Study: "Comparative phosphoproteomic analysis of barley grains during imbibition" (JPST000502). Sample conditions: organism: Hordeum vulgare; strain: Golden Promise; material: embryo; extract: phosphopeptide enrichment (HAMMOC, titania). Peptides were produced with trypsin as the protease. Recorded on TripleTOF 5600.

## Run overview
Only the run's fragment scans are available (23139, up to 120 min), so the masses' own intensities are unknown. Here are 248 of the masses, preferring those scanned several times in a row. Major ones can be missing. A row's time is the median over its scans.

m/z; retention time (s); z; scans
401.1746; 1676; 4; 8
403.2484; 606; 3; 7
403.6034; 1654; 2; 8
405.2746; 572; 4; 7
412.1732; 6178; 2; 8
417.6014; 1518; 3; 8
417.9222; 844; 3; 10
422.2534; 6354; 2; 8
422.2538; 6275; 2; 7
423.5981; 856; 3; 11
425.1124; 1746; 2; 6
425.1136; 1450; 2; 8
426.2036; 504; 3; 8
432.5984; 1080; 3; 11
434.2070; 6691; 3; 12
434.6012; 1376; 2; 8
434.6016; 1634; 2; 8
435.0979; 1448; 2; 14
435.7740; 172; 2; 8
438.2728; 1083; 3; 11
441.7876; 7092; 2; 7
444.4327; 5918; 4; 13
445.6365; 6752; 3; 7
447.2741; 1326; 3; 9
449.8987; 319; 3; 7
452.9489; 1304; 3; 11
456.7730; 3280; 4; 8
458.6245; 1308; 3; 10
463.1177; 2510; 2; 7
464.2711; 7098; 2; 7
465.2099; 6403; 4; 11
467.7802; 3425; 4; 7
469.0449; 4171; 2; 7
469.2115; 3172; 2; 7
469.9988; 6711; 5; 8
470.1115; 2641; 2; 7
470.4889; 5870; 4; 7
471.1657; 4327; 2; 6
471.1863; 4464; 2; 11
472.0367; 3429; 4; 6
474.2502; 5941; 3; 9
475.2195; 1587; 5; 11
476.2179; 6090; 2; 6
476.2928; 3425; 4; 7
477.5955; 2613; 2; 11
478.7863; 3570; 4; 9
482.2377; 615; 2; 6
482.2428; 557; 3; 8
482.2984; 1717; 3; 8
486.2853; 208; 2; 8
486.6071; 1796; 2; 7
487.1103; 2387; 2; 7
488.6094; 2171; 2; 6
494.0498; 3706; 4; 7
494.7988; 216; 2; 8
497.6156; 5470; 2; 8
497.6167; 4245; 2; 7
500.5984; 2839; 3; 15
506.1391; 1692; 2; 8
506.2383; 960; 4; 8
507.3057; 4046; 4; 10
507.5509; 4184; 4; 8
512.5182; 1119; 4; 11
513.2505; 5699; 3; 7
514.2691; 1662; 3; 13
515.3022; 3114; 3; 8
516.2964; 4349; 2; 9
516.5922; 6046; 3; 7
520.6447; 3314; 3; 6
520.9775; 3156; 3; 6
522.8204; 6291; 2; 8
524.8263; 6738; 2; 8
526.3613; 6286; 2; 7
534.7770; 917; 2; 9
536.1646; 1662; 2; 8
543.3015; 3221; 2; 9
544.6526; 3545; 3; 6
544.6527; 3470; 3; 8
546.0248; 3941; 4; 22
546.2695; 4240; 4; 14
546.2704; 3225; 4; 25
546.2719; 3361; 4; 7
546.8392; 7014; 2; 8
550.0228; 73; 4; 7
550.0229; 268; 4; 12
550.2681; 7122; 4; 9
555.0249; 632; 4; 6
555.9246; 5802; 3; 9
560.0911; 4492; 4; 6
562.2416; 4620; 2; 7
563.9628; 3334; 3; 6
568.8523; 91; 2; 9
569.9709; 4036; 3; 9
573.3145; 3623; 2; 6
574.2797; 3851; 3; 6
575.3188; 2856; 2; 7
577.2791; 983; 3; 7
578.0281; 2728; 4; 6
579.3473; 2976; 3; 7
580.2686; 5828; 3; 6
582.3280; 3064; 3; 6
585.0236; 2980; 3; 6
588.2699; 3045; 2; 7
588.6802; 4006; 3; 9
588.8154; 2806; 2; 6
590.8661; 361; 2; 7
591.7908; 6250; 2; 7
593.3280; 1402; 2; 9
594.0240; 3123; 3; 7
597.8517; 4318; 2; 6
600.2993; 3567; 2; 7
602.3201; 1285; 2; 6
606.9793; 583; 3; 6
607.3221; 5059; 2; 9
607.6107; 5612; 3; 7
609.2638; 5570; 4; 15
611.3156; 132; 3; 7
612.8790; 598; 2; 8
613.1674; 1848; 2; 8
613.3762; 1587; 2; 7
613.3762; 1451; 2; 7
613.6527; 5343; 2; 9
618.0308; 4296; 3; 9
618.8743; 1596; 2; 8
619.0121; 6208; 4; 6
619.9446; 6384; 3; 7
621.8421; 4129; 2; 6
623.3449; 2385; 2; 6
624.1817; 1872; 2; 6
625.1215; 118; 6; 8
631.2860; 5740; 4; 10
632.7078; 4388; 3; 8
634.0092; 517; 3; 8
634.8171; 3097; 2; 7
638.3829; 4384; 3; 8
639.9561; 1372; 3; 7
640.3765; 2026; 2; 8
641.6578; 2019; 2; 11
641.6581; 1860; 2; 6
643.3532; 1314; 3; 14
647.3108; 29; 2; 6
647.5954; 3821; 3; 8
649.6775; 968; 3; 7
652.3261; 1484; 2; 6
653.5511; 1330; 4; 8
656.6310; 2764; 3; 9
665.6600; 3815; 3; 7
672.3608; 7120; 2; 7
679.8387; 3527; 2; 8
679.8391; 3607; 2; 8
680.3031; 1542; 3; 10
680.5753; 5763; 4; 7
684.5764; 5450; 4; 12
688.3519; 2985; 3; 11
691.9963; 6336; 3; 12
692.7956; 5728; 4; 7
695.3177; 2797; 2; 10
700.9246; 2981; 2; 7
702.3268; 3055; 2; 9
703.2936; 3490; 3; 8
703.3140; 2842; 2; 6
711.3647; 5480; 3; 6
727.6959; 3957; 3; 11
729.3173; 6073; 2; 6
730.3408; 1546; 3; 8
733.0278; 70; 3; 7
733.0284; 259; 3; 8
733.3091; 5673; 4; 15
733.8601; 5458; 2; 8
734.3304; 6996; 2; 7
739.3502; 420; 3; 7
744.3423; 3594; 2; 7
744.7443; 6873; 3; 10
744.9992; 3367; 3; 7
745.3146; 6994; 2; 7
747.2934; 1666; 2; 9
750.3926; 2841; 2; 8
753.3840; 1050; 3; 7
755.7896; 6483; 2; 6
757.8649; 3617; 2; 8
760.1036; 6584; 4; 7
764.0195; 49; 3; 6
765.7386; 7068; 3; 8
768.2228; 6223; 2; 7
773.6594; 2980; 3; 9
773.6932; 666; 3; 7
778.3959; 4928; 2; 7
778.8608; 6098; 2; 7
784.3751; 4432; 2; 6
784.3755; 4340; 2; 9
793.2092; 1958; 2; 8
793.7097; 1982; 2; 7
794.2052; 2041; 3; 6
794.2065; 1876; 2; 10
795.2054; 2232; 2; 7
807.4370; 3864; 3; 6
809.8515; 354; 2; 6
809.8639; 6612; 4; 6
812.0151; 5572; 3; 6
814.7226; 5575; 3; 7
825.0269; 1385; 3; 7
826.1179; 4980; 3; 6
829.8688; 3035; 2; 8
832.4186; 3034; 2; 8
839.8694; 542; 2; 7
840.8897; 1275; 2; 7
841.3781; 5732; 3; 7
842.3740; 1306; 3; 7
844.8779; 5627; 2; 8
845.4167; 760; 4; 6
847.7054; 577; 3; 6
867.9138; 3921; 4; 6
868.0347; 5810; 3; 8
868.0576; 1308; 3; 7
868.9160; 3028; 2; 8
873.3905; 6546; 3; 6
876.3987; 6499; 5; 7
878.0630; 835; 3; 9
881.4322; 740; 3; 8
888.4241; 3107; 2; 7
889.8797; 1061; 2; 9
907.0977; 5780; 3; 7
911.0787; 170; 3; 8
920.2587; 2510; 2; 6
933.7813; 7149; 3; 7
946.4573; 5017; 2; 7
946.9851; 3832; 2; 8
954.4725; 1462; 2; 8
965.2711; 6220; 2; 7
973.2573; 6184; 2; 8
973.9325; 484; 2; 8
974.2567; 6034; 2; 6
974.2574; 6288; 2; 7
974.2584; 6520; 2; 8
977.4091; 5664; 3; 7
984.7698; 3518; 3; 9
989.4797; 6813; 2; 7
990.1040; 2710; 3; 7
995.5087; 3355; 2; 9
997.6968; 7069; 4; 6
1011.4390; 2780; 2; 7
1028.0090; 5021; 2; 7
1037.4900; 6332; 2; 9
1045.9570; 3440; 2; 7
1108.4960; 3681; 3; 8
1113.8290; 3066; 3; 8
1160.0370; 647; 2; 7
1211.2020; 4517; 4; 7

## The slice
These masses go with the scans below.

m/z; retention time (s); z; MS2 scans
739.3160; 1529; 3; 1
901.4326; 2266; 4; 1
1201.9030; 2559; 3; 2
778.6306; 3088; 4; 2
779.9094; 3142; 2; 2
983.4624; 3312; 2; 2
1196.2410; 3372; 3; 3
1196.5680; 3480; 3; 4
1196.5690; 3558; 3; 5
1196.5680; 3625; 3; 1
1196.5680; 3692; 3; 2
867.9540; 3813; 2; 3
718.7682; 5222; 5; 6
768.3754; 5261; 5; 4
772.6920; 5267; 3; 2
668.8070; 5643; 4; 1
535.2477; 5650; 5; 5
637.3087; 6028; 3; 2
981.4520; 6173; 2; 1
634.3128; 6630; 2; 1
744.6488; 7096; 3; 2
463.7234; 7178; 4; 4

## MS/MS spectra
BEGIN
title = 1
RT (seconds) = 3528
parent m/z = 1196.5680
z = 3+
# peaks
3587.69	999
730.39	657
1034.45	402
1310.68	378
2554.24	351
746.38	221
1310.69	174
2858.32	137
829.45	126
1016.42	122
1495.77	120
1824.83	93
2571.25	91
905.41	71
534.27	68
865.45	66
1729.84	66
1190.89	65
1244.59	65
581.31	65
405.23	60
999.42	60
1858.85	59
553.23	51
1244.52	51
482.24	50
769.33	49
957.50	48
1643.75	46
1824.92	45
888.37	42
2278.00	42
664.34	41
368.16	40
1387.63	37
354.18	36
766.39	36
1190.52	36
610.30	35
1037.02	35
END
Matches:
1. QQQGQSFTQ[Deamidated]PQQQQSQSFGQPQQQVPVEVMR	likely
2. Q[Deamidated]QQGQSFTQPQQQQSQSFGQPQQQVPVEVMR	unlikely
The site of the modification is ambiguous.
Marked peaks, taking the likeliest candidate: 405.23 is y3, 534.27 is y4, 730.39 is y6, 829.45 is y7, 957.50 is y8, 1310.69 is y11, 1495.77 is y13, 1729.84 is y15, 865.45 is y15 2+, 1037.02 is y18 2+, 2554.24 is y22, 905.41 is b8, 1034.45 is b9, 1387.63 is b12, 1643.75 is b14, 1858.85 is b16, 2278.00 is b20, 2858.32 is b25, 368.16 is b3-NH3, 553.23 is b5-NH3, 888.37 is b8-NH3, 1016.42 is b9-H2O, 1190.89 is precursor-NH3 3+, 3587.69 is precursor, 354.18 is internal PQQ, 581.31 is internal PQQQV

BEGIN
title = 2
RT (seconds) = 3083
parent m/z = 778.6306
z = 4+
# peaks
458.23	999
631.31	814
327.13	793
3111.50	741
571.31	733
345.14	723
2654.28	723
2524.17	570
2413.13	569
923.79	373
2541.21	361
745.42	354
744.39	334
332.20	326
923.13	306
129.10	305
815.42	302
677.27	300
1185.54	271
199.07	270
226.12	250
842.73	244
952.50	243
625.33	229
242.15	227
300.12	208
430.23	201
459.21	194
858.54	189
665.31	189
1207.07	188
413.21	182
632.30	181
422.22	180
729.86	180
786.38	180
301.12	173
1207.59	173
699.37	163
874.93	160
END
Matches:
1. DTQLLQGADGQHVYFVHSYHALPSDANK	probable
Marked peaks: 631.31 is y6, 744.39 is y7, 815.42 is y8, 952.50 is y9, 874.93 is y15 2+, 2413.13 is y22, 1207.07 is y22 2+, 2541.21 is y23, 2654.28 is y24, 923.13 is y25 3+, 345.14 is b3, 458.23 is b4, 571.31 is b5, 699.37 is b6, 129.10 is y1-H2O, 1185.54 is y11-NH3, 2524.17 is y23-NH3, 199.07 is b2-H2O, 327.13 is b3-H2O, 430.23 is a4, 3111.50 is precursor, 413.21 is internal LPSD, 422.22 is internal GQHV

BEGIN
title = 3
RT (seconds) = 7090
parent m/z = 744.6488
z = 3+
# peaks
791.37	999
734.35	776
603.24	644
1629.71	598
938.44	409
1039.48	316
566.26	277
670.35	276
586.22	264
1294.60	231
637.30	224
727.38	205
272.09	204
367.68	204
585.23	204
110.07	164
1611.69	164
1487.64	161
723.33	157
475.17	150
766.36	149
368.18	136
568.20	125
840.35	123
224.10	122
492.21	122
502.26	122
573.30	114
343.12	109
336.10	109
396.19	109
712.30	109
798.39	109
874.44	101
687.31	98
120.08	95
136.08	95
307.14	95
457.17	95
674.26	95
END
Matches:
1. DSSANQPAS[Phospho]PGTTFGPAGQM[Oxidation]SK	probable
Marked peaks: 566.26 is y5, 637.30 is y6, 734.35 is y7, 367.68 is y7 2+, 791.37 is y8, 396.19 is y8 2+, 938.44 is y9, 1039.48 is y10, 1294.60 is y13, 1629.71 is y16, 475.17 is b5, 603.24 is b6, 492.21 is y4-NH3, 502.26 is y5-CH4SO, 573.30 is y6-CH4SO, 670.35 is y7-CH4SO, 727.38 is y8-CH4SO, 874.44 is y9-CH4SO, 1611.69 is y16-H2O, 766.36 is y16-H3PO4 2+, 272.09 is b3-H2O, 343.12 is b4-H2O, 457.17 is b5-H2O, 585.23 is b6-H2O, 586.22 is b6-NH3, 840.35 is b9-H3PO4, 336.10 is internal PAS[Phospho], 120.08 is Imm-F

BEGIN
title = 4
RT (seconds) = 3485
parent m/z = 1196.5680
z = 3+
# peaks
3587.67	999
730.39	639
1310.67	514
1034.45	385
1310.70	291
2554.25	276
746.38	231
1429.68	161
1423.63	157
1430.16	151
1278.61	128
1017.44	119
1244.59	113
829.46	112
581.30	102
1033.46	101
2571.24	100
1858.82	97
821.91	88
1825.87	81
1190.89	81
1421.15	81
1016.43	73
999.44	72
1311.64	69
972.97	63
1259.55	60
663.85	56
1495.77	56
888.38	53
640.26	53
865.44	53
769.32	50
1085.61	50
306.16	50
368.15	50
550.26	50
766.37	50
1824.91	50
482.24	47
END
Matches:
1. Q[Deamidated]QQGQSFTQPQQQQSQSFGQPQQQVPVEVMR	unlikely
2. QQQGQSFTQ[Deamidated]PQQQQSQSFGQPQQQVPVEVMR	unlikely
3. QQQGQ[Deamidated]SFTQPQQQQSQSFGQPQQQVPVEVMR	unlikely
4. QQ[Deamidated]QGQSFTQPQQQQSQSFGQPQQQVPVEVMR	unlikely
The site of the modification is ambiguous.
Marked peaks, taking the likeliest candidate: 306.16 is y2, 730.39 is y6, 829.46 is y7, 1310.70 is y11, 1495.77 is y13, 821.91 is y14 2+, 865.44 is y15 2+, 972.97 is y17 2+, 2554.25 is y22, 1034.45 is b9, 1259.55 is b11, 1858.82 is b16, 368.15 is b3-H2O, 640.26 is b6-H2O, 888.38 is b8-H2O, 1016.43 is b9-H2O, 1190.89 is precursor-NH3 3+, 3587.67 is precursor, 581.30 is internal PQQQV

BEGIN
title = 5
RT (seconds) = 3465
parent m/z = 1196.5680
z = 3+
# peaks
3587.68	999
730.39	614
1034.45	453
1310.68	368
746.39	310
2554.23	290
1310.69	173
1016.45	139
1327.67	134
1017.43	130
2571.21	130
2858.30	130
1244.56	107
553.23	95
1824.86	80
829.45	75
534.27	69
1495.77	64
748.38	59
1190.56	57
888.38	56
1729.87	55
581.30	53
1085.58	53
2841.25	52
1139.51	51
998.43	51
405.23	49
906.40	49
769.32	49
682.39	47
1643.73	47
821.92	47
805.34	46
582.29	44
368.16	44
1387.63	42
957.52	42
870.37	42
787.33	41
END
Matches:
1. Q[Deamidated]QQGQSFTQPQQQQSQSFGQPQQQVPVEVMR	possible
2. QQQGQ[Deamidated]SFTQPQQQQSQSFGQPQQQVPVEVMR	unlikely
3. QQ[Deamidated]QGQSFTQPQQQQSQSFGQPQQQVPVEVMR	unlikely
4. QQQ[Deamidated]GQSFTQPQQQQSQSFGQPQQQVPVEVMR	unlikely
The site of the modification is ambiguous.
Marked peaks, taking the likeliest candidate: 405.23 is y3, 534.27 is y4, 730.39 is y6, 829.45 is y7, 957.52 is y8, 1085.58 is y9, 1310.69 is y11, 1495.77 is y13, 748.38 is y13 2+, 821.92 is y14 2+, 1729.87 is y15, 2554.23 is y22, 805.34 is b7, 906.40 is b8, 1034.45 is b9, 1387.63 is b12, 1643.73 is b14, 2858.30 is b25, 368.16 is b3-H2O, 553.23 is b5-H2O, 787.33 is b7-H2O, 888.38 is b8-H2O, 1016.45 is b9-H2O, 1017.43 is b9-NH3, 2841.25 is b25-NH3, 1190.56 is precursor-H2O 3+, 3587.68 is precursor, 581.30 is internal PQQQV

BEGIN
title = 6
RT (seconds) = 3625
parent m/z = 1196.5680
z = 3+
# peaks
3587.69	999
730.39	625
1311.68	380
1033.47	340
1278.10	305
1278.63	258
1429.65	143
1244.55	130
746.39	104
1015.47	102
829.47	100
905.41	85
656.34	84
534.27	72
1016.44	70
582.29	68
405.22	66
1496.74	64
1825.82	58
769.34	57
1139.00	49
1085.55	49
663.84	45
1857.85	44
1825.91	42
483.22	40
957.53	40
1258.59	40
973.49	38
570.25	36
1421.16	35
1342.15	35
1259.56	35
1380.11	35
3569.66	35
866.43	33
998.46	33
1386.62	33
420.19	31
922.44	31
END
Matches:
1. QQQGQSFTQPQQQQSQSFGQPQQ[Deamidated]QVPVEVMR	possible
2. QQQGQSFTQPQQQQSQSFGQPQ[Deamidated]QQVPVEVMR	possible
The site of the modification is ambiguous.
Marked peaks, taking the likeliest candidate: 405.22 is y3, 534.27 is y4, 730.39 is y6, 829.47 is y7, 957.53 is y8, 1311.68 is y11, 656.34 is y11 2+, 1496.74 is y13, 973.49 is y17 2+, 1278.10 is y22 2+, 1342.15 is y23 2+, 570.25 is b5, 905.41 is b8, 1033.47 is b9, 1258.59 is b11, 1386.62 is b12, 1857.85 is b16, 1015.47 is b9-H2O, 1016.44 is b9-NH3, 3587.69 is precursor, 420.19 is internal GQSF, 483.22 is internal QPQQ[Deamidated], 582.29 is internal PQQ[Deamidated]QV

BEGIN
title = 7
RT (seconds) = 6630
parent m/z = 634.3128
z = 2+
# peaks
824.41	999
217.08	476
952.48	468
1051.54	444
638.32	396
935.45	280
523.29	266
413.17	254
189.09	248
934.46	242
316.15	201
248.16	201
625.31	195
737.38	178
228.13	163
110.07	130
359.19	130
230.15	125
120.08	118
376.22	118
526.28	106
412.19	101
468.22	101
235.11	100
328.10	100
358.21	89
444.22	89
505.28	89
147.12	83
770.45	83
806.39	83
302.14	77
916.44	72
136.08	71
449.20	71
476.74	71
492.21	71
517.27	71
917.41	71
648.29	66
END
Matches:
1. SEVQSVDFQTK	confident
Marked peaks: 147.12 is y1, 248.16 is y2, 376.22 is y3, 523.29 is y4, 638.32 is y5, 737.38 is y6, 824.41 is y7, 952.48 is y8, 476.74 is y8 2+, 1051.54 is y9, 526.28 is y9 2+, 217.08 is b2, 316.15 is b3, 230.15 is y2-H2O, 358.21 is y3-H2O, 359.19 is y3-NH3, 505.28 is y4-H2O, 806.39 is y7-H2O, 934.46 is y8-H2O, 935.45 is y8-NH3, 517.27 is y9-H2O 2+, 189.09 is a2, 625.31 is precursor-H2O 2+, 228.13 is internal VQ, 492.21 is internal DFQT, 120.08 is Imm-F

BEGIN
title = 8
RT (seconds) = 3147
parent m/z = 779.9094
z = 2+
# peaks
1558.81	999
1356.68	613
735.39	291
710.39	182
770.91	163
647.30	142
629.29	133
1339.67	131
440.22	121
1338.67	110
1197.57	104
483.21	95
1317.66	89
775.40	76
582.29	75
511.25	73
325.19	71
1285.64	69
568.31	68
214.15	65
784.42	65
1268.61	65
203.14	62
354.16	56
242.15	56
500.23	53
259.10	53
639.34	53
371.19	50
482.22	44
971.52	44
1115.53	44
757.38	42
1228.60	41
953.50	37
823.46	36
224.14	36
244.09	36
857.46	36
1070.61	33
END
Matches:
1. QLEEFKPVQDAAIA	confident
Marked peaks: 203.14 is y2, 784.42 is y8, 1317.66 is y12, 242.15 is b2, 371.19 is b3, 500.23 is b4, 647.30 is b5, 775.40 is b6, 971.52 is b8, 1285.64 is b11, 1356.68 is b12, 735.39 is b13 2+, 224.14 is b2-H2O, 354.16 is b3-NH3, 482.22 is b4-H2O, 483.21 is b4-NH3, 629.29 is b5-H2O, 757.38 is b6-H2O, 953.50 is b8-H2O, 1197.57 is b10-NH3, 1268.61 is b11-NH3, 1338.67 is b12-H2O, 1339.67 is b12-NH3, 214.15 is a2, 770.91 is precursor-H2O 2+, 1558.81 is precursor, 244.09 is internal QD, 325.19 is internal PVQ, 440.22 is internal PVQD

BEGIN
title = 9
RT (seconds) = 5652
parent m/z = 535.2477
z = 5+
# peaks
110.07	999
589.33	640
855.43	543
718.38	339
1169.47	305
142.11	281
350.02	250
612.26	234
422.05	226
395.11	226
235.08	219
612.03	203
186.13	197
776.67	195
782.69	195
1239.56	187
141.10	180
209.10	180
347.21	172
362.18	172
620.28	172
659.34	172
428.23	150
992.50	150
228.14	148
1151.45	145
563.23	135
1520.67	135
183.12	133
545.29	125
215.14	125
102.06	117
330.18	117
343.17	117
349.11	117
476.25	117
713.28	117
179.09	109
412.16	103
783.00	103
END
Matches:
1. INVEC[Carbamidomethyl]NHATLSGHSC[Carbamidomethyl]HHELETAR	probable
Marked peaks: 347.21 is y3, 476.25 is y4, 589.33 is y5, 718.38 is y6, 855.43 is y7, 992.50 is y8, 782.69 is y20 3+, 228.14 is b2, 1239.56 is b11, 620.28 is b11 2+, 1520.67 is b14, 330.18 is y3-NH3, 713.28 is b6-NH3, 102.06 is Imm-E

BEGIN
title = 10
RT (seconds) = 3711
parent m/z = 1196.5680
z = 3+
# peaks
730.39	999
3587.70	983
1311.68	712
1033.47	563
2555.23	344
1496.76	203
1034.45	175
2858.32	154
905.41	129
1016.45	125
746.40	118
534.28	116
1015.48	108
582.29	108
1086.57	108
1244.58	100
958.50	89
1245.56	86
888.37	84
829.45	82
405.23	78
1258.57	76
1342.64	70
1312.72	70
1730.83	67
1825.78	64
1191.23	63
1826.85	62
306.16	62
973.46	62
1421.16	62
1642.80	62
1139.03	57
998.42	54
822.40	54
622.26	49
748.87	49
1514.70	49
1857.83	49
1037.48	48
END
Matches:
1. QQQGQSFTQPQQQQSQSFGQPQQQ[Deamidated]VPVEVMR	probable
Marked peaks: 306.16 is y2, 405.23 is y3, 534.28 is y4, 730.39 is y6, 829.45 is y7, 958.50 is y8, 1086.57 is y9, 1311.68 is y11, 1496.76 is y13, 748.87 is y13 2+, 822.40 is y14 2+, 1730.83 is y15, 973.46 is y17 2+, 2555.23 is y22, 905.41 is b8, 1033.47 is b9, 1258.57 is b11, 1514.70 is b13, 1857.83 is b16, 2858.32 is b25, 888.37 is b8-NH3, 1016.45 is b9-NH3, 3587.70 is precursor, 582.29 is internal PQQQ[Deamidated]V

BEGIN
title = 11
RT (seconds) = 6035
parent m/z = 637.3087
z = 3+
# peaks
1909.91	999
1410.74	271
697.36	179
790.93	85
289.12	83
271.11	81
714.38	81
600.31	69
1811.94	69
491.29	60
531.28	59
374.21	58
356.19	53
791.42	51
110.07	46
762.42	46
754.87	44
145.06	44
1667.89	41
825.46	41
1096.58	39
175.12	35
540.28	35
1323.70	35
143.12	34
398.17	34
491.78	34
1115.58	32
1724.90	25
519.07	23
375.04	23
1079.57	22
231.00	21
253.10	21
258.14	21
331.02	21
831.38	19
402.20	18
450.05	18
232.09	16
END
Matches:
1. SGSGISNIDRKPS[Phospho]GGIER	confident
Marked peaks: 175.12 is y1, 531.28 is y5, 398.17 is y7 2+, 540.28 is y9 2+, 754.87 is y13 2+, 232.09 is b3, 289.12 is b4, 402.20 is b5, 831.38 is b9, 1115.58 is b11, 600.31 is y6-H3PO4, 697.36 is y7-H3PO4, 825.46 is y8-H3PO4, 491.29 is y9-H3PO4 2+, 1096.58 is y10-H3PO4, 1323.70 is y12-H3PO4, 1410.74 is y13-H3PO4, 762.42 is y14-H3PO4 2+, 790.93 is y15-H3PO4 2+, 1667.89 is y16-H3PO4, 1724.90 is y17-H3PO4, 271.11 is b4-H2O, 1909.91 is precursor

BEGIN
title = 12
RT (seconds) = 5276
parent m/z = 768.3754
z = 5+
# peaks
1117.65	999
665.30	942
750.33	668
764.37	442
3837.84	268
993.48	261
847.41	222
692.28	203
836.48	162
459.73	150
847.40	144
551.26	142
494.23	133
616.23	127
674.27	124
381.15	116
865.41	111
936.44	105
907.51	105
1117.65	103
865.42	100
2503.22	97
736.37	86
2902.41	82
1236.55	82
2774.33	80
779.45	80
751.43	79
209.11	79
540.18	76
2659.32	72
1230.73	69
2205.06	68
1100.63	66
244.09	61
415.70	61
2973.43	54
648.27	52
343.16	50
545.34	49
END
Matches:
1. HAGDLGNVTAGADGVANINVTDC[Glutathione]HIPLAGPHSIIGR	likely
Marked peaks: 545.34 is y5, 779.45 is y7, 836.48 is y8, 907.51 is y9, 1117.65 is y11, 1230.73 is y12, 2205.06 is y18, 2503.22 is y21, 2659.32 is y23, 2774.33 is y24, 2902.41 is y26, 2973.43 is y27, 209.11 is b2, 381.15 is b4, 494.23 is b5, 551.26 is b6, 665.30 is b7, 764.37 is b8, 865.41 is b9, 936.44 is b10, 993.48 is b11, 1236.55 is b14, 1100.63 is y11-NH3, 648.27 is b7-NH3, 847.40 is b9-H2O, 459.73 is b10-H2O 2+, 736.37 is a8, 3837.84 is precursor, 244.09 is internal AGD, 343.16 is internal GDLG

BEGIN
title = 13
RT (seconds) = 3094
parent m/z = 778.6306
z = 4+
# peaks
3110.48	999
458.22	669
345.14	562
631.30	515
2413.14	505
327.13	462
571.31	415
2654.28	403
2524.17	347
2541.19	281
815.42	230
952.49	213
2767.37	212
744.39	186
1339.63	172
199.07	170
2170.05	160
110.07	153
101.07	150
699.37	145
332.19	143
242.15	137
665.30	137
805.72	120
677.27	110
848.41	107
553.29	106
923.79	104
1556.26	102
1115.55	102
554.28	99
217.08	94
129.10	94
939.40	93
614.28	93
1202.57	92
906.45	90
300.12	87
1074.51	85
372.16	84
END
Same precursor as scan 2 and at about the same time. Shared peaks include that scan's b6, y6, y7, y8, y9, y22, y23 and y24.
Matches:
1. DTQLLQGADGQHVYFVHSYHALPSDANK	confident
Marked peaks: 332.19 is y3, 631.30 is y6, 744.39 is y7, 815.42 is y8, 952.49 is y9, 1115.55 is y10, 1339.63 is y12, 2170.05 is y19, 2413.14 is y22, 2541.19 is y23, 2654.28 is y24, 2767.37 is y25, 217.08 is b2, 345.14 is b3, 458.22 is b4, 571.31 is b5, 699.37 is b6, 129.10 is y1-H2O, 614.28 is y6-NH3, 2524.17 is y23-NH3, 199.07 is b2-H2O, 327.13 is b3-H2O, 553.29 is b5-H2O, 554.28 is b5-NH3, 1556.26 is precursor 2+, 242.15 is internal QL, 101.07 is Imm-Q, 110.07 is Imm-H

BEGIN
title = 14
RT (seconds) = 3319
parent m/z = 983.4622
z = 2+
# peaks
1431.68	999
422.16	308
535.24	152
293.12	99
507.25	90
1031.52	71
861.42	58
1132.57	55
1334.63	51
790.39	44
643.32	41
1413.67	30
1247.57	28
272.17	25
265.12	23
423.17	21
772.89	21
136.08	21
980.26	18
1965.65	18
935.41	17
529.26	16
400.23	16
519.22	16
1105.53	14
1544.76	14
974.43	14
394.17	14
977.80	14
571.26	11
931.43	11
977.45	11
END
Matches:
1. YEEIPSDTGIAFNEQPR	confident
Marked peaks: 272.17 is y2, 400.23 is y3, 643.32 is y5, 790.39 is y6, 861.42 is y7, 1031.52 is y9, 1132.57 is y10, 1334.63 is y12, 1431.68 is y13, 1544.76 is y14, 772.89 is y14 2+, 293.12 is b2, 422.16 is b3, 535.24 is b4, 935.41 is b8, 1413.67 is y13-H2O, 974.43 is b9-H2O, 265.12 is a2, 394.17 is a3, 507.25 is a4, 136.08 is Imm-Y

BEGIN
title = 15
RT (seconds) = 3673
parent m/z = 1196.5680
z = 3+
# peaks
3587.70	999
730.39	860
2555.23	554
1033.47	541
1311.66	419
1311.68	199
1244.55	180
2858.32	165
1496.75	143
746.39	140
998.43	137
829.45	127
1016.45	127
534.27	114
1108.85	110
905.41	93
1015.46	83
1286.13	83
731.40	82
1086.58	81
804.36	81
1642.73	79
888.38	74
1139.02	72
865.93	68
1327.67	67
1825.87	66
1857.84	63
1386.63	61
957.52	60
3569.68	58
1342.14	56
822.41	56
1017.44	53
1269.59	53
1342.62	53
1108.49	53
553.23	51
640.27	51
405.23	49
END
The same precursor as scan 10. A modification may sit on another residue here, which would move the fragments between the two sites. The peaks in common include scan 10's y4, y6, y7, y9, y11, y13, y14 2+ and y22.
Matches:
1. QQQGQSFTQPQQQQSQSFGQPQQ[Deamidated]QVPVEVMR	likely
2. QQQGQSFTQPQQQQSQSFGQPQ[Deamidated]QQVPVEVMR	unlikely
The site of the modification is ambiguous.
Marked peaks, taking the likeliest candidate: 405.23 is y3, 534.27 is y4, 730.39 is y6, 829.45 is y7, 957.52 is y8, 1086.58 is y9, 1311.68 is y11, 1496.75 is y13, 822.41 is y14 2+, 865.93 is y15 2+, 2555.23 is y22, 1342.14 is y23 2+, 804.36 is b7, 905.41 is b8, 1033.47 is b9, 1386.63 is b12, 1642.73 is b14, 1857.84 is b16, 2858.32 is b25, 1269.59 is y22-NH3 2+, 553.23 is b5-NH3, 640.27 is b6-NH3, 888.38 is b8-NH3, 1015.46 is b9-H2O, 1016.45 is b9-NH3, 3587.70 is precursor

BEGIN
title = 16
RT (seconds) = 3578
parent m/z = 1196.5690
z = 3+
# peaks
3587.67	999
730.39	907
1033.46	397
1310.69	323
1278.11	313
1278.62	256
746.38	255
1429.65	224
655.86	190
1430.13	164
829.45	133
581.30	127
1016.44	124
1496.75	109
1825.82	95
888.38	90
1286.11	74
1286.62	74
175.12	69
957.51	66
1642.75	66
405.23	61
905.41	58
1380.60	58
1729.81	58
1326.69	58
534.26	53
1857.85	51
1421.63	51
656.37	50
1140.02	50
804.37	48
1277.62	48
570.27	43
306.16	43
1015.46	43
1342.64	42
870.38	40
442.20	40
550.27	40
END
The same precursor as scan 10, but 2 min earlier. A modification may sit on another residue here, which would move the fragments between the two sites. Shared peaks include that scan's b8, b9, b16, y2, y3, y6, y7 and y13.
Matches:
1. QQQGQSFTQPQQQQSQSFGQ[Deamidated]PQQQVPVEVMR	probable
Marked peaks: 175.12 is y1, 306.16 is y2, 405.23 is y3, 730.39 is y6, 829.45 is y7, 957.51 is y8, 1310.69 is y11, 655.86 is y11 2+, 1496.75 is y13, 1278.11 is y22 2+, 442.20 is b4, 570.27 is b5, 804.37 is b7, 905.41 is b8, 1033.46 is b9, 1642.75 is b14, 1729.81 is b15, 1857.85 is b16, 888.38 is b8-NH3, 1015.46 is b9-H2O, 1016.44 is b9-NH3

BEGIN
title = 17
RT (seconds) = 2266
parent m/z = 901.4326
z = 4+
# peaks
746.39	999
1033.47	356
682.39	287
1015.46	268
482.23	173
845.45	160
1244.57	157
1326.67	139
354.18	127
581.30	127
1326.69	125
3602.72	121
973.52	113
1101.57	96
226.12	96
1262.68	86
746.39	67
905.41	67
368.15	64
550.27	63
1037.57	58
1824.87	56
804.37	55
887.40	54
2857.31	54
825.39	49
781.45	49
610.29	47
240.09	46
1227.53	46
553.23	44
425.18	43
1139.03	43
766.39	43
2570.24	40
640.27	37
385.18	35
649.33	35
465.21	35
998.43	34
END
Compared with scan 16, this peptide measures about 15.02 Da heavier. The peaks in common include scan 16's b7, b8 and b9.
Matches:
1. QQQGQSFTQPQQQQSQSFGQPQQQVPVEVM[Oxidation]R	probable
Marked peaks: 550.27 is y4, 649.33 is y5, 746.39 is y6, 845.45 is y7, 973.52 is y8, 1101.57 is y9, 1326.69 is y11, 2570.24 is y22, 385.18 is b3, 804.37 is b7, 905.41 is b8, 1033.47 is b9, 2857.31 is b25, 682.39 is y6-CH4SO, 781.45 is y7-CH4SO, 1037.57 is y9-CH4SO, 240.09 is b2-NH3, 368.15 is b3-NH3, 425.18 is b4-NH3, 553.23 is b5-NH3, 640.27 is b6-NH3, 887.40 is b8-H2O, 1015.46 is b9-H2O, 3602.72 is precursor, 226.12 is internal QP, 354.18 is internal QPQ, 482.23 is internal QPQQ, 581.30 is internal PQQQV

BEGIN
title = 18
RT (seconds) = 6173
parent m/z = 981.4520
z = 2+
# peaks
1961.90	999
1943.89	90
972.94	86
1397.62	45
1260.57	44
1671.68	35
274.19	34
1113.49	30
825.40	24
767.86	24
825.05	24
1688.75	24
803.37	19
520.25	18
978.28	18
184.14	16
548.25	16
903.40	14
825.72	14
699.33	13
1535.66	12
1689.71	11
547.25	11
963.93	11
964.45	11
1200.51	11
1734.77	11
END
Matches:
1. QVEAHHFC[Carbamidomethyl]AHLNEDVR	probable
Marked peaks: 274.19 is y2, 1113.49 is y9, 1260.57 is y10, 1397.62 is y11, 699.33 is y11 2+, 767.86 is y12 2+, 803.37 is y13 2+, 1734.77 is y14, 1688.75 is b14, 547.25 is b5-H2O, 548.25 is b5-NH3, 1200.51 is b10-NH3, 1671.68 is b14-NH3, 972.94 is precursor-NH3 2+, 1961.90 is precursor

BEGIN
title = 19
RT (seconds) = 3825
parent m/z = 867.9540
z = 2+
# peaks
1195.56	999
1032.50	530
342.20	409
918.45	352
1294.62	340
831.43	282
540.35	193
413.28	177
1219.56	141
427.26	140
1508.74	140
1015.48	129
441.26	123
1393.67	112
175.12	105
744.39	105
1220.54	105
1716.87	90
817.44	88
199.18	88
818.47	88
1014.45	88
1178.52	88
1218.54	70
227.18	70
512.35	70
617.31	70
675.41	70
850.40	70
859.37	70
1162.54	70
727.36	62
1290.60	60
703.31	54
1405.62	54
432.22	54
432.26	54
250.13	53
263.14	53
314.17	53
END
Matches:
1. LLDVVYNSSNNELVR	confident
Marked peaks: 175.12 is y1, 744.39 is y6, 831.43 is y7, 918.45 is y8, 1032.50 is y9, 1195.56 is y10, 1294.62 is y11, 1508.74 is y13, 227.18 is b2, 342.20 is b3, 441.26 is b4, 540.35 is b5, 817.44 is b7, 727.36 is y6-NH3, 1015.48 is y9-NH3, 1178.52 is y10-NH3, 199.18 is a2, 413.28 is a4, 263.14 is internal VY

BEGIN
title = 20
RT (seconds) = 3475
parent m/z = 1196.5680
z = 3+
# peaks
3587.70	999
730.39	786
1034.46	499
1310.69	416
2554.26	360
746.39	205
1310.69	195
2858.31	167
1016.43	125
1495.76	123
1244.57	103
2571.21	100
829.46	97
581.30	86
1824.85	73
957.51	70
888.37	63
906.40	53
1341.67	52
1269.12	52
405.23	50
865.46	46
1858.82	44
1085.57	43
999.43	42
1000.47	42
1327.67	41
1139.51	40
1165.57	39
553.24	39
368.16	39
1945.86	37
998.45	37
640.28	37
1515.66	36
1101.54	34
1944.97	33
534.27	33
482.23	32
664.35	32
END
Matches:
1. Q[Deamidated]QQGQSFTQPQQQQSQSFGQPQQQVPVEVMR	unlikely
2. QQQGQ[Deamidated]SFTQPQQQQSQSFGQPQQQVPVEVMR	unlikely
3. QQ[Deamidated]QGQSFTQPQQQQSQSFGQPQQQVPVEVMR	unlikely
4. QQQ[Deamidated]GQSFTQPQQQQSQSFGQPQQQVPVEVMR	unlikely
The site of the modification is ambiguous.
Marked peaks, taking the likeliest candidate: 405.23 is y3, 534.27 is y4, 730.39 is y6, 829.46 is y7, 957.51 is y8, 1085.57 is y9, 1310.69 is y11, 1495.76 is y13, 1944.97 is y17, 2554.26 is y22, 1341.67 is y23 2+, 906.40 is b8, 1034.46 is b9, 1515.66 is b13, 1858.82 is b16, 1945.86 is b17, 2858.31 is b25, 1269.12 is y22-NH3 2+, 368.16 is b3-H2O, 553.24 is b5-H2O, 640.28 is b6-H2O, 888.37 is b8-H2O, 1016.43 is b9-H2O, 3587.70 is precursor, 482.23 is internal QPQQ, 581.30 is internal PQQQV

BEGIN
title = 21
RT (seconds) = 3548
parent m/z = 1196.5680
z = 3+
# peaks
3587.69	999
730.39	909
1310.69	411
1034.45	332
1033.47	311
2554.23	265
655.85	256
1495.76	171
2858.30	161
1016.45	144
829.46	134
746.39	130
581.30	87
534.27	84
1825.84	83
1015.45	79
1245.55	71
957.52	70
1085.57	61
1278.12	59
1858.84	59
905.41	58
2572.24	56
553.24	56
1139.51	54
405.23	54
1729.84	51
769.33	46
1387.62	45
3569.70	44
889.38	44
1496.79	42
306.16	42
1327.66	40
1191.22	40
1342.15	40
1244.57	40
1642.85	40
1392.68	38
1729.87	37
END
The same precursor as scan 10, but 3 min earlier. A modification may sit on another residue here, which would move the fragments between the two sites. The peaks in common include that scan's b8, b9, b25, y2, y3, y4, y6 and y7.
Matches:
1. QQQGQSFTQPQQ[Deamidated]QQSQSFGQPQQQVPVEVMR	possible
2. QQQGQSFTQPQ[Deamidated]QQQSQSFGQPQQQVPVEVMR	unlikely
The site of the modification is ambiguous.
Marked peaks, taking the likeliest candidate: 306.16 is y2, 405.23 is y3, 534.27 is y4, 730.39 is y6, 829.46 is y7, 957.52 is y8, 1085.57 is y9, 1310.69 is y11, 655.85 is y11 2+, 1495.76 is y13, 1642.85 is y14, 1729.87 is y15, 1278.12 is y22 2+, 1342.15 is y23 2+, 1392.68 is y24 2+, 905.41 is b8, 1033.47 is b9, 1387.62 is b12, 1858.84 is b16, 2858.30 is b25, 553.24 is b5-NH3, 1015.45 is b9-H2O, 1016.45 is b9-NH3, 3587.69 is precursor

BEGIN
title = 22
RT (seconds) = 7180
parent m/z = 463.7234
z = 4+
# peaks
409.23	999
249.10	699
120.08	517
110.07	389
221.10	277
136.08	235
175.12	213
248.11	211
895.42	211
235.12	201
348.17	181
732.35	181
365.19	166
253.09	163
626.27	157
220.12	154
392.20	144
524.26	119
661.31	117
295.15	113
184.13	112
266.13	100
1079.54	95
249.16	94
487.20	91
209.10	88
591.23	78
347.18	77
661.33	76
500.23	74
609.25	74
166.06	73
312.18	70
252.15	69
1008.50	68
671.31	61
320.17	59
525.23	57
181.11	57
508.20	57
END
Matches:
1. QHVC[Carbamidomethyl]TFALYAHDPHR	confident
Marked peaks: 175.12 is y1, 312.18 is y2, 409.23 is y3, 524.26 is y4, 661.31 is y5, 732.35 is y6, 895.42 is y7, 1008.50 is y8, 1079.54 is y9, 266.13 is b2, 365.19 is b3, 525.23 is b4, 626.27 is b5, 295.15 is y2-NH3, 392.20 is y3-NH3, 248.11 is b2-H2O, 249.10 is b2-NH3, 347.18 is b3-H2O, 348.17 is b3-NH3, 508.20 is b4-NH3, 609.25 is b5-NH3, 181.11 is internal AH-CO, 209.10 is internal AH, 235.12 is internal PH, 253.09 is internal HD, 487.20 is internal YAHD, 110.07 is Imm-H, 120.08 is Imm-F, 136.08 is Imm-Y

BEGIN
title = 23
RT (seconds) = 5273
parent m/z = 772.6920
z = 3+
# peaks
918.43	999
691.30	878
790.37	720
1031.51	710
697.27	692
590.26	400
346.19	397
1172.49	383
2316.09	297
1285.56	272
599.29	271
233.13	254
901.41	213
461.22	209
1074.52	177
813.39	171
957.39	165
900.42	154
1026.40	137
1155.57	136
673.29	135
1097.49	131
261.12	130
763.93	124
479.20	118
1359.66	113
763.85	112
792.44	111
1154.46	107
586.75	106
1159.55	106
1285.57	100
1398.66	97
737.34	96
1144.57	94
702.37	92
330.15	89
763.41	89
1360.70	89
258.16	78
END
Matches:
1. RTSS[Phospho]ANPYSQILQVTEDGNR	possible
2. RTS[Phospho]SANPYSQILQVTEDGNR	possible
3. RT[Phospho]SSANPYSQILQVTEDGNR	unlikely
The site of the modification is ambiguous.
Marked peaks, taking the likeliest candidate: 346.19 is y3, 461.22 is y4, 590.26 is y5, 691.30 is y6, 790.37 is y7, 918.43 is y8, 1031.51 is y9, 1359.66 is y12, 258.16 is b2, 697.27 is b6, 957.39 is b8, 479.20 is b8 2+, 1172.49 is b10, 586.75 is b10 2+, 1285.56 is b11, 1398.66 is b12, 763.85 is b13 2+, 813.39 is b14 2+, 673.29 is y6-H2O, 900.42 is y8-H2O, 901.41 is y8-NH3, 599.29 is b6-H3PO4, 1026.40 is b9-H2O, 1154.46 is b10-H2O, 2316.09 is precursor, 233.13 is internal PY-CO, 261.12 is internal PY

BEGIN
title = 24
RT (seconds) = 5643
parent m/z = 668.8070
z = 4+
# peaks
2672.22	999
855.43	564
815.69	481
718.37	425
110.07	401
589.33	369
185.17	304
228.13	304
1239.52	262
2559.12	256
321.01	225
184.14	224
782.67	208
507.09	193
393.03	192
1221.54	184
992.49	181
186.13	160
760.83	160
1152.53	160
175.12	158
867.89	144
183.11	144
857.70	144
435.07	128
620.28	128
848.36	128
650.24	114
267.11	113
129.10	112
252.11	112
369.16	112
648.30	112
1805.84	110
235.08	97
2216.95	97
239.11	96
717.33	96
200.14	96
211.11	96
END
Same neutral mass as scan 9, in a different charge state and at about the same time. Shared peaks include scan 9's b2, y5, y6, y7, y8 and y20 3+.
Matches:
1. INVEC[Carbamidomethyl]NHATLSGHSC[Carbamidomethyl]HHELETAR	confident
Marked peaks: 175.12 is y1, 589.33 is y5, 718.37 is y6, 855.43 is y7, 992.49 is y8, 620.28 is y10 2+, 760.83 is y13 2+, 867.89 is y15 2+, 1805.84 is y16, 648.30 is y17 3+, 2216.95 is y19, 782.67 is y20 3+, 815.69 is y21 3+, 2559.12 is y22, 228.13 is b2, 1152.53 is b10, 717.33 is b13 2+, 1221.54 is y10-H2O, 211.11 is b2-NH3, 200.14 is a2, 252.11 is internal NH

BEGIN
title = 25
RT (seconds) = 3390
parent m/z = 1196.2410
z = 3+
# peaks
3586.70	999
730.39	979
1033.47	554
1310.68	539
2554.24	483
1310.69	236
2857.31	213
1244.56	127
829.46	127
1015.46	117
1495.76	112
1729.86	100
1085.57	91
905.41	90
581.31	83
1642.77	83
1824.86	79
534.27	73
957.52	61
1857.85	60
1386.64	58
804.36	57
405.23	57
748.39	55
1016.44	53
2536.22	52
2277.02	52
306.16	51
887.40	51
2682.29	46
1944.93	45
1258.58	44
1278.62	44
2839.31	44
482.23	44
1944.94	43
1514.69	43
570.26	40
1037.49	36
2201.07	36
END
Against scan 10, this peptide measures about 0.98 Da lighter. The peaks in common include that scan's b11, b13, b16, y2, y3, y4, y6 and y7. Moved by the same mass: scan 10's b25 to 2857.31, y8 to 957.52, y9 to 1085.57, y11 to 1310.69, y13 to 1495.76.
Matches:
1. QQQGQSFTQPQQQQSQSFGQPQQQVPVEVMR	confident
Marked peaks: 306.16 is y2, 405.23 is y3, 534.27 is y4, 730.39 is y6, 829.46 is y7, 957.52 is y8, 1085.57 is y9, 1310.69 is y11, 1495.76 is y13, 748.39 is y13 2+, 1729.86 is y15, 1944.94 is y17, 2201.07 is y19, 2554.24 is y22, 2682.29 is y23, 570.26 is b5, 804.36 is b7, 905.41 is b8, 1033.47 is b9, 1258.58 is b11, 1386.64 is b12, 1514.69 is b13, 1642.77 is b14, 1857.85 is b16, 2277.02 is b20, 2857.31 is b25, 2536.22 is y22-H2O, 887.40 is b8-H2O, 1015.46 is b9-H2O, 1016.44 is b9-NH3, 2839.31 is b25-H2O, 3586.70 is precursor, 482.23 is internal QPQQ, 581.31 is internal PQQQV

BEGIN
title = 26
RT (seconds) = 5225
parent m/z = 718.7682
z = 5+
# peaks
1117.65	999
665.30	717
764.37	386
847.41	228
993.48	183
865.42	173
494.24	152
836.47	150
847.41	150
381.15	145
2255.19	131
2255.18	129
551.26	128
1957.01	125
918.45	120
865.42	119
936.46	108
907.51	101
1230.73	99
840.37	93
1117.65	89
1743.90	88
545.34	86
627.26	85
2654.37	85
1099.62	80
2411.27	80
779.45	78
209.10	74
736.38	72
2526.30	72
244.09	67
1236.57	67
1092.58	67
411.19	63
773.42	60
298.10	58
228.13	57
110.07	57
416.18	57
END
Matches:
1. HAGDLGNVTAGADGVANINVTDC[Carbamidomethyl]HIPLAGPHSIIGR	probable
Marked peaks: 545.34 is y5, 228.13 is y6 3+, 779.45 is y7, 836.47 is y8, 907.51 is y9, 1117.65 is y11, 1230.73 is y12, 1743.90 is y16, 1957.01 is y18, 1092.58 is y20 2+, 2255.18 is y21, 2411.27 is y23, 2526.30 is y24, 2654.37 is y26, 209.10 is b2, 381.15 is b4, 494.24 is b5, 551.26 is b6, 665.30 is b7, 764.37 is b8, 865.42 is b9, 936.46 is b10, 993.48 is b11, 1236.57 is b14, 1099.62 is y11-H2O, 847.41 is b9-H2O, 918.45 is b10-H2O, 736.38 is a8, 244.09 is internal AGD, 298.10 is internal C[Carbamidomethyl]H, 110.07 is Imm-H

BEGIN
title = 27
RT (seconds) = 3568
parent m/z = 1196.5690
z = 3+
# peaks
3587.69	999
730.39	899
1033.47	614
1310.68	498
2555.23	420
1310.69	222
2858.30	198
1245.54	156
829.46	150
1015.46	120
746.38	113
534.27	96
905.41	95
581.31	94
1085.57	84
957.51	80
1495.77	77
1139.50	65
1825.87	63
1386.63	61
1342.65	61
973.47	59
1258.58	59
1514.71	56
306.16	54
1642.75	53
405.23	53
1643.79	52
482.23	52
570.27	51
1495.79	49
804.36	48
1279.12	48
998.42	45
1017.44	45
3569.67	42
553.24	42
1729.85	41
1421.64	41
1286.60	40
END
The same precursor as scan 16 and at about the same time. A modification may sit on another residue here, which would move the fragments between the two sites. Recurring here: scan 16's b9, b14, y2, y3, y6, y7, y8 and y11.
Matches:
1. QQQGQSFTQPQQQQSQ[Deamidated]SFGQPQQQVPVEVMR	likely
2. QQQGQSFTQPQQQQ[Deamidated]SQSFGQPQQQVPVEVMR	unlikely
3. QQQGQSFTQPQQQ[Deamidated]QSQSFGQPQQQVPVEVMR	unlikely
The site of the modification is ambiguous.
Marked peaks, taking the likeliest candidate: 306.16 is y2, 405.23 is y3, 534.27 is y4, 730.39 is y6, 829.46 is y7, 957.51 is y8, 1085.57 is y9, 1310.69 is y11, 1495.77 is y13, 1729.85 is y15, 973.47 is y17 2+, 2555.23 is y22, 570.27 is b5, 804.36 is b7, 905.41 is b8, 1033.47 is b9, 1258.58 is b11, 1386.63 is b12, 1514.71 is b13, 1642.75 is b14, 2858.30 is b25, 553.24 is b5-NH3, 1015.46 is b9-H2O, 3587.69 is precursor, 482.23 is internal QPQQ, 581.31 is internal PQQQV

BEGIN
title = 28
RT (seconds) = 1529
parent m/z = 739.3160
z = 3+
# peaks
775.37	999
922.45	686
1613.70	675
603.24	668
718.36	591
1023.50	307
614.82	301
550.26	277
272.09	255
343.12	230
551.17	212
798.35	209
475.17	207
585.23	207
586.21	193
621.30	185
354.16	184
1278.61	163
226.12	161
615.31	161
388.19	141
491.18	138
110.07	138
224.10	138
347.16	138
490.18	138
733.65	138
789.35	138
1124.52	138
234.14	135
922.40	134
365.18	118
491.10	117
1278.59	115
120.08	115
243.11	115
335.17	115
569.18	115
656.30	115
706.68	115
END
Relative to scan 3, the neutral mass is about 16.00 Da lighter. Shared peaks include that scan's b5 and b6. Moved by the same mass, divided by the ion's charge: that scan's y5 to 550.26, y6 to 621.30, y7 to 718.36, y8 to 775.37, y8 2+ to 388.19.
Matches:
1. DSSANQPAS[Phospho]PGTTFGPAGQMSK	confident
Marked peaks: 234.14 is y2, 550.26 is y5, 621.30 is y6, 718.36 is y7, 775.37 is y8, 388.19 is y8 2+, 922.45 is y9, 1023.50 is y10, 1124.52 is y11, 1278.61 is y13, 1613.70 is y16, 475.17 is b5, 603.24 is b6, 798.35 is y16-H2O 2+, 272.09 is b3-H2O, 343.12 is b4-H2O, 585.23 is b6-H2O, 586.21 is b6-NH3, 733.65 is precursor-NH3 3+, 243.11 is internal NQ, 120.08 is Imm-F

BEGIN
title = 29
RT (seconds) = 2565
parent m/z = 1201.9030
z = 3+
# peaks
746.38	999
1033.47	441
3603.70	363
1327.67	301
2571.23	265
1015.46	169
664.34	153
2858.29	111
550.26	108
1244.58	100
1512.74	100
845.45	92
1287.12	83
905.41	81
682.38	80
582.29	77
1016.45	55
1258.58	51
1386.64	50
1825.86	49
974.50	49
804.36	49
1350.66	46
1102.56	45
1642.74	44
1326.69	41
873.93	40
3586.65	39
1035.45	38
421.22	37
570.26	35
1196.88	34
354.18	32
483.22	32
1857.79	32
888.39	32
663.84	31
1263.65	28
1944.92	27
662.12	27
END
Relative to scan 17, this peptide measures about 0.99 Da heavier. The peaks in common include scan 17's b7, b8, b9, y4, y6 and y7. Moved by the same mass: scan 17's b25 to 2858.29, y8 to 974.50, y9 to 1102.56, y11 to 1327.67, y22 to 2571.23.
Matches:
1. QQQGQSFTQPQQQQSQSFGQPQQQ[Deamidated]VPVEVM[Oxidation]R	probable
Marked peaks: 421.22 is y3, 550.26 is y4, 746.38 is y6, 845.45 is y7, 974.50 is y8, 1102.56 is y9, 1327.67 is y11, 664.34 is y11 2+, 1512.74 is y13, 873.93 is y15 2+, 2571.23 is y22, 570.26 is b5, 804.36 is b7, 905.41 is b8, 1033.47 is b9, 1258.58 is b11, 1386.64 is b12, 1642.74 is b14, 2858.29 is b25, 888.39 is b8-NH3, 1015.46 is b9-H2O, 1016.45 is b9-NH3, 3603.70 is precursor, 354.18 is internal QPQ, 483.22 is internal PQQQ[Deamidated], 582.29 is internal PQQQ[Deamidated]V

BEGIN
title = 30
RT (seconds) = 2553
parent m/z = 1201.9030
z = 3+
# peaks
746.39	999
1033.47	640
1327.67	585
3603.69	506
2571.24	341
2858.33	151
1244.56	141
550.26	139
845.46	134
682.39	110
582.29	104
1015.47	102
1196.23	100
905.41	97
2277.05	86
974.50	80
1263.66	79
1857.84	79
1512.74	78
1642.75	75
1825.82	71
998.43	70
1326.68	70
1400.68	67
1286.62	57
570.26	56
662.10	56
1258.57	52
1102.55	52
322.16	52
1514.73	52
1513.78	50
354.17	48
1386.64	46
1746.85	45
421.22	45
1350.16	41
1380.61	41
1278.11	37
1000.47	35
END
The same precursor as scan 29 and at about the same time. Recurring here: that scan's y4, y6, y7, y8, y9, y11, y13 and y22.
Matches:
1. QQQGQSFTQPQQQQSQSFGQPQQQ[Deamidated]VPVEVM[Oxidation]R	probable
Marked peaks: 322.16 is y2, 421.22 is y3, 550.26 is y4, 746.39 is y6, 845.46 is y7, 974.50 is y8, 1102.55 is y9, 1327.67 is y11, 1512.74 is y13, 1746.85 is y15, 2571.24 is y22, 1350.16 is y23 2+, 1400.68 is y24 2+, 570.26 is b5, 905.41 is b8, 1033.47 is b9, 1258.57 is b11, 1386.64 is b12, 1642.75 is b14, 1857.84 is b16, 2277.05 is b20, 2858.33 is b25, 682.39 is y6-CH4SO, 1015.47 is b9-H2O, 1196.23 is precursor-NH3 3+, 3603.69 is precursor, 582.29 is internal PQQQ[Deamidated]V

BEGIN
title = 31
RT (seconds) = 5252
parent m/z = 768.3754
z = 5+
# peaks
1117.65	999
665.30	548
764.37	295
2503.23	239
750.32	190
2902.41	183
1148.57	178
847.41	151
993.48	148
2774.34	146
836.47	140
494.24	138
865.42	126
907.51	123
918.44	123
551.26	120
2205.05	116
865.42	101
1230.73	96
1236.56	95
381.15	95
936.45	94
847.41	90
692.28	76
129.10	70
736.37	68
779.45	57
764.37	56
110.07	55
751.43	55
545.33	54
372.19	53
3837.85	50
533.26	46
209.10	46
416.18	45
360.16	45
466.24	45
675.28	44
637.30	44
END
Against scan 26, the neutral mass is about 248.04 Da heavier. Shared peaks include that scan's b11, b14, y5, y7, y8, y9, y11 and y12. Moved by the same mass: that scan's y18 to 2205.05, y21 to 2503.23, y24 to 2774.34, y26 to 2902.41.
Matches:
1. HAGDLGNVTAGADGVANINVTDC[Glutathione]HIPLAGPHSIIGR	likely
Marked peaks: 545.33 is y5, 779.45 is y7, 836.47 is y8, 907.51 is y9, 1117.65 is y11, 1230.73 is y12, 2205.05 is y18, 2503.23 is y21, 2774.34 is y24, 2902.41 is y26, 209.10 is b2, 381.15 is b4, 494.24 is b5, 551.26 is b6, 665.30 is b7, 764.37 is b8, 865.42 is b9, 936.45 is b10, 993.48 is b11, 1236.56 is b14, 847.41 is b9-H2O, 918.44 is b10-H2O, 466.24 is a5, 3837.85 is precursor, 110.07 is Imm-H

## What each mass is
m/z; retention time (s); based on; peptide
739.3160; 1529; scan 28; DSSANQPAS[Phospho]PGTTFGPAGQMSK
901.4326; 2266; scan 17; QQQGQSFTQPQQQQSQSFGQPQQQVPVEVM[Oxidation]R
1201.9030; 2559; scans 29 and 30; QQQGQSFTQPQQQQSQSFGQPQQQ[Deamidated]VPVEVM[Oxidation]R
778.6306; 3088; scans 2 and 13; DTQLLQGADGQHVYFVHSYHALPSDANK
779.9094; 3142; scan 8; QLEEFKPVQDAAIA
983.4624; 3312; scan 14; YEEIPSDTGIAFNEQPR
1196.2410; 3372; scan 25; QQQGQSFTQPQQQQSQSFGQPQQQVPVEVMR
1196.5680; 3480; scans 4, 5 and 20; Q[Deamidated]QQGQSFTQPQQQQSQSFGQPQQQVPVEVMR (site uncertain)
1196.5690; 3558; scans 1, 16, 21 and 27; QQQGQSFTQPQQQQSQSFGQ[Deamidated]PQQQVPVEVMR
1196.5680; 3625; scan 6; QQQGQSFTQPQQQQSQSFGQPQQ[Deamidated]QVPVEVMR (site uncertain)
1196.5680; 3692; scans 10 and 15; QQQGQSFTQPQQQQSQSFGQPQQQ[Deamidated]VPVEVMR
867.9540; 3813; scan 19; LLDVVYNSSNNELVR
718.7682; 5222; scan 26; HAGDLGNVTAGADGVANINVTDC[Carbamidomethyl]HIPLAGPHSIIGR
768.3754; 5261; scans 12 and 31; HAGDLGNVTAGADGVANINVTDC[Glutathione]HIPLAGPHSIIGR (uncertain)
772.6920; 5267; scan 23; RTSS[Phospho]ANPYSQILQVTEDGNR (site uncertain)
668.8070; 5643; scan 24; INVEC[Carbamidomethyl]NHATLSGHSC[Carbamidomethyl]HHELETAR
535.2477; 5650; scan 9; INVEC[Carbamidomethyl]NHATLSGHSC[Carbamidomethyl]HHELETAR
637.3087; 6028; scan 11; SGSGISNIDRKPS[Phospho]GGIER
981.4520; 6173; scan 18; QVEAHHFC[Carbamidomethyl]AHLNEDVR
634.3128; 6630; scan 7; SEVQSVDFQTK
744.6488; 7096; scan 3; DSSANQPAS[Phospho]PGTTFGPAGQM[Oxidation]SK
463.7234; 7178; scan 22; QHVC[Carbamidomethyl]TFALYAHDPHR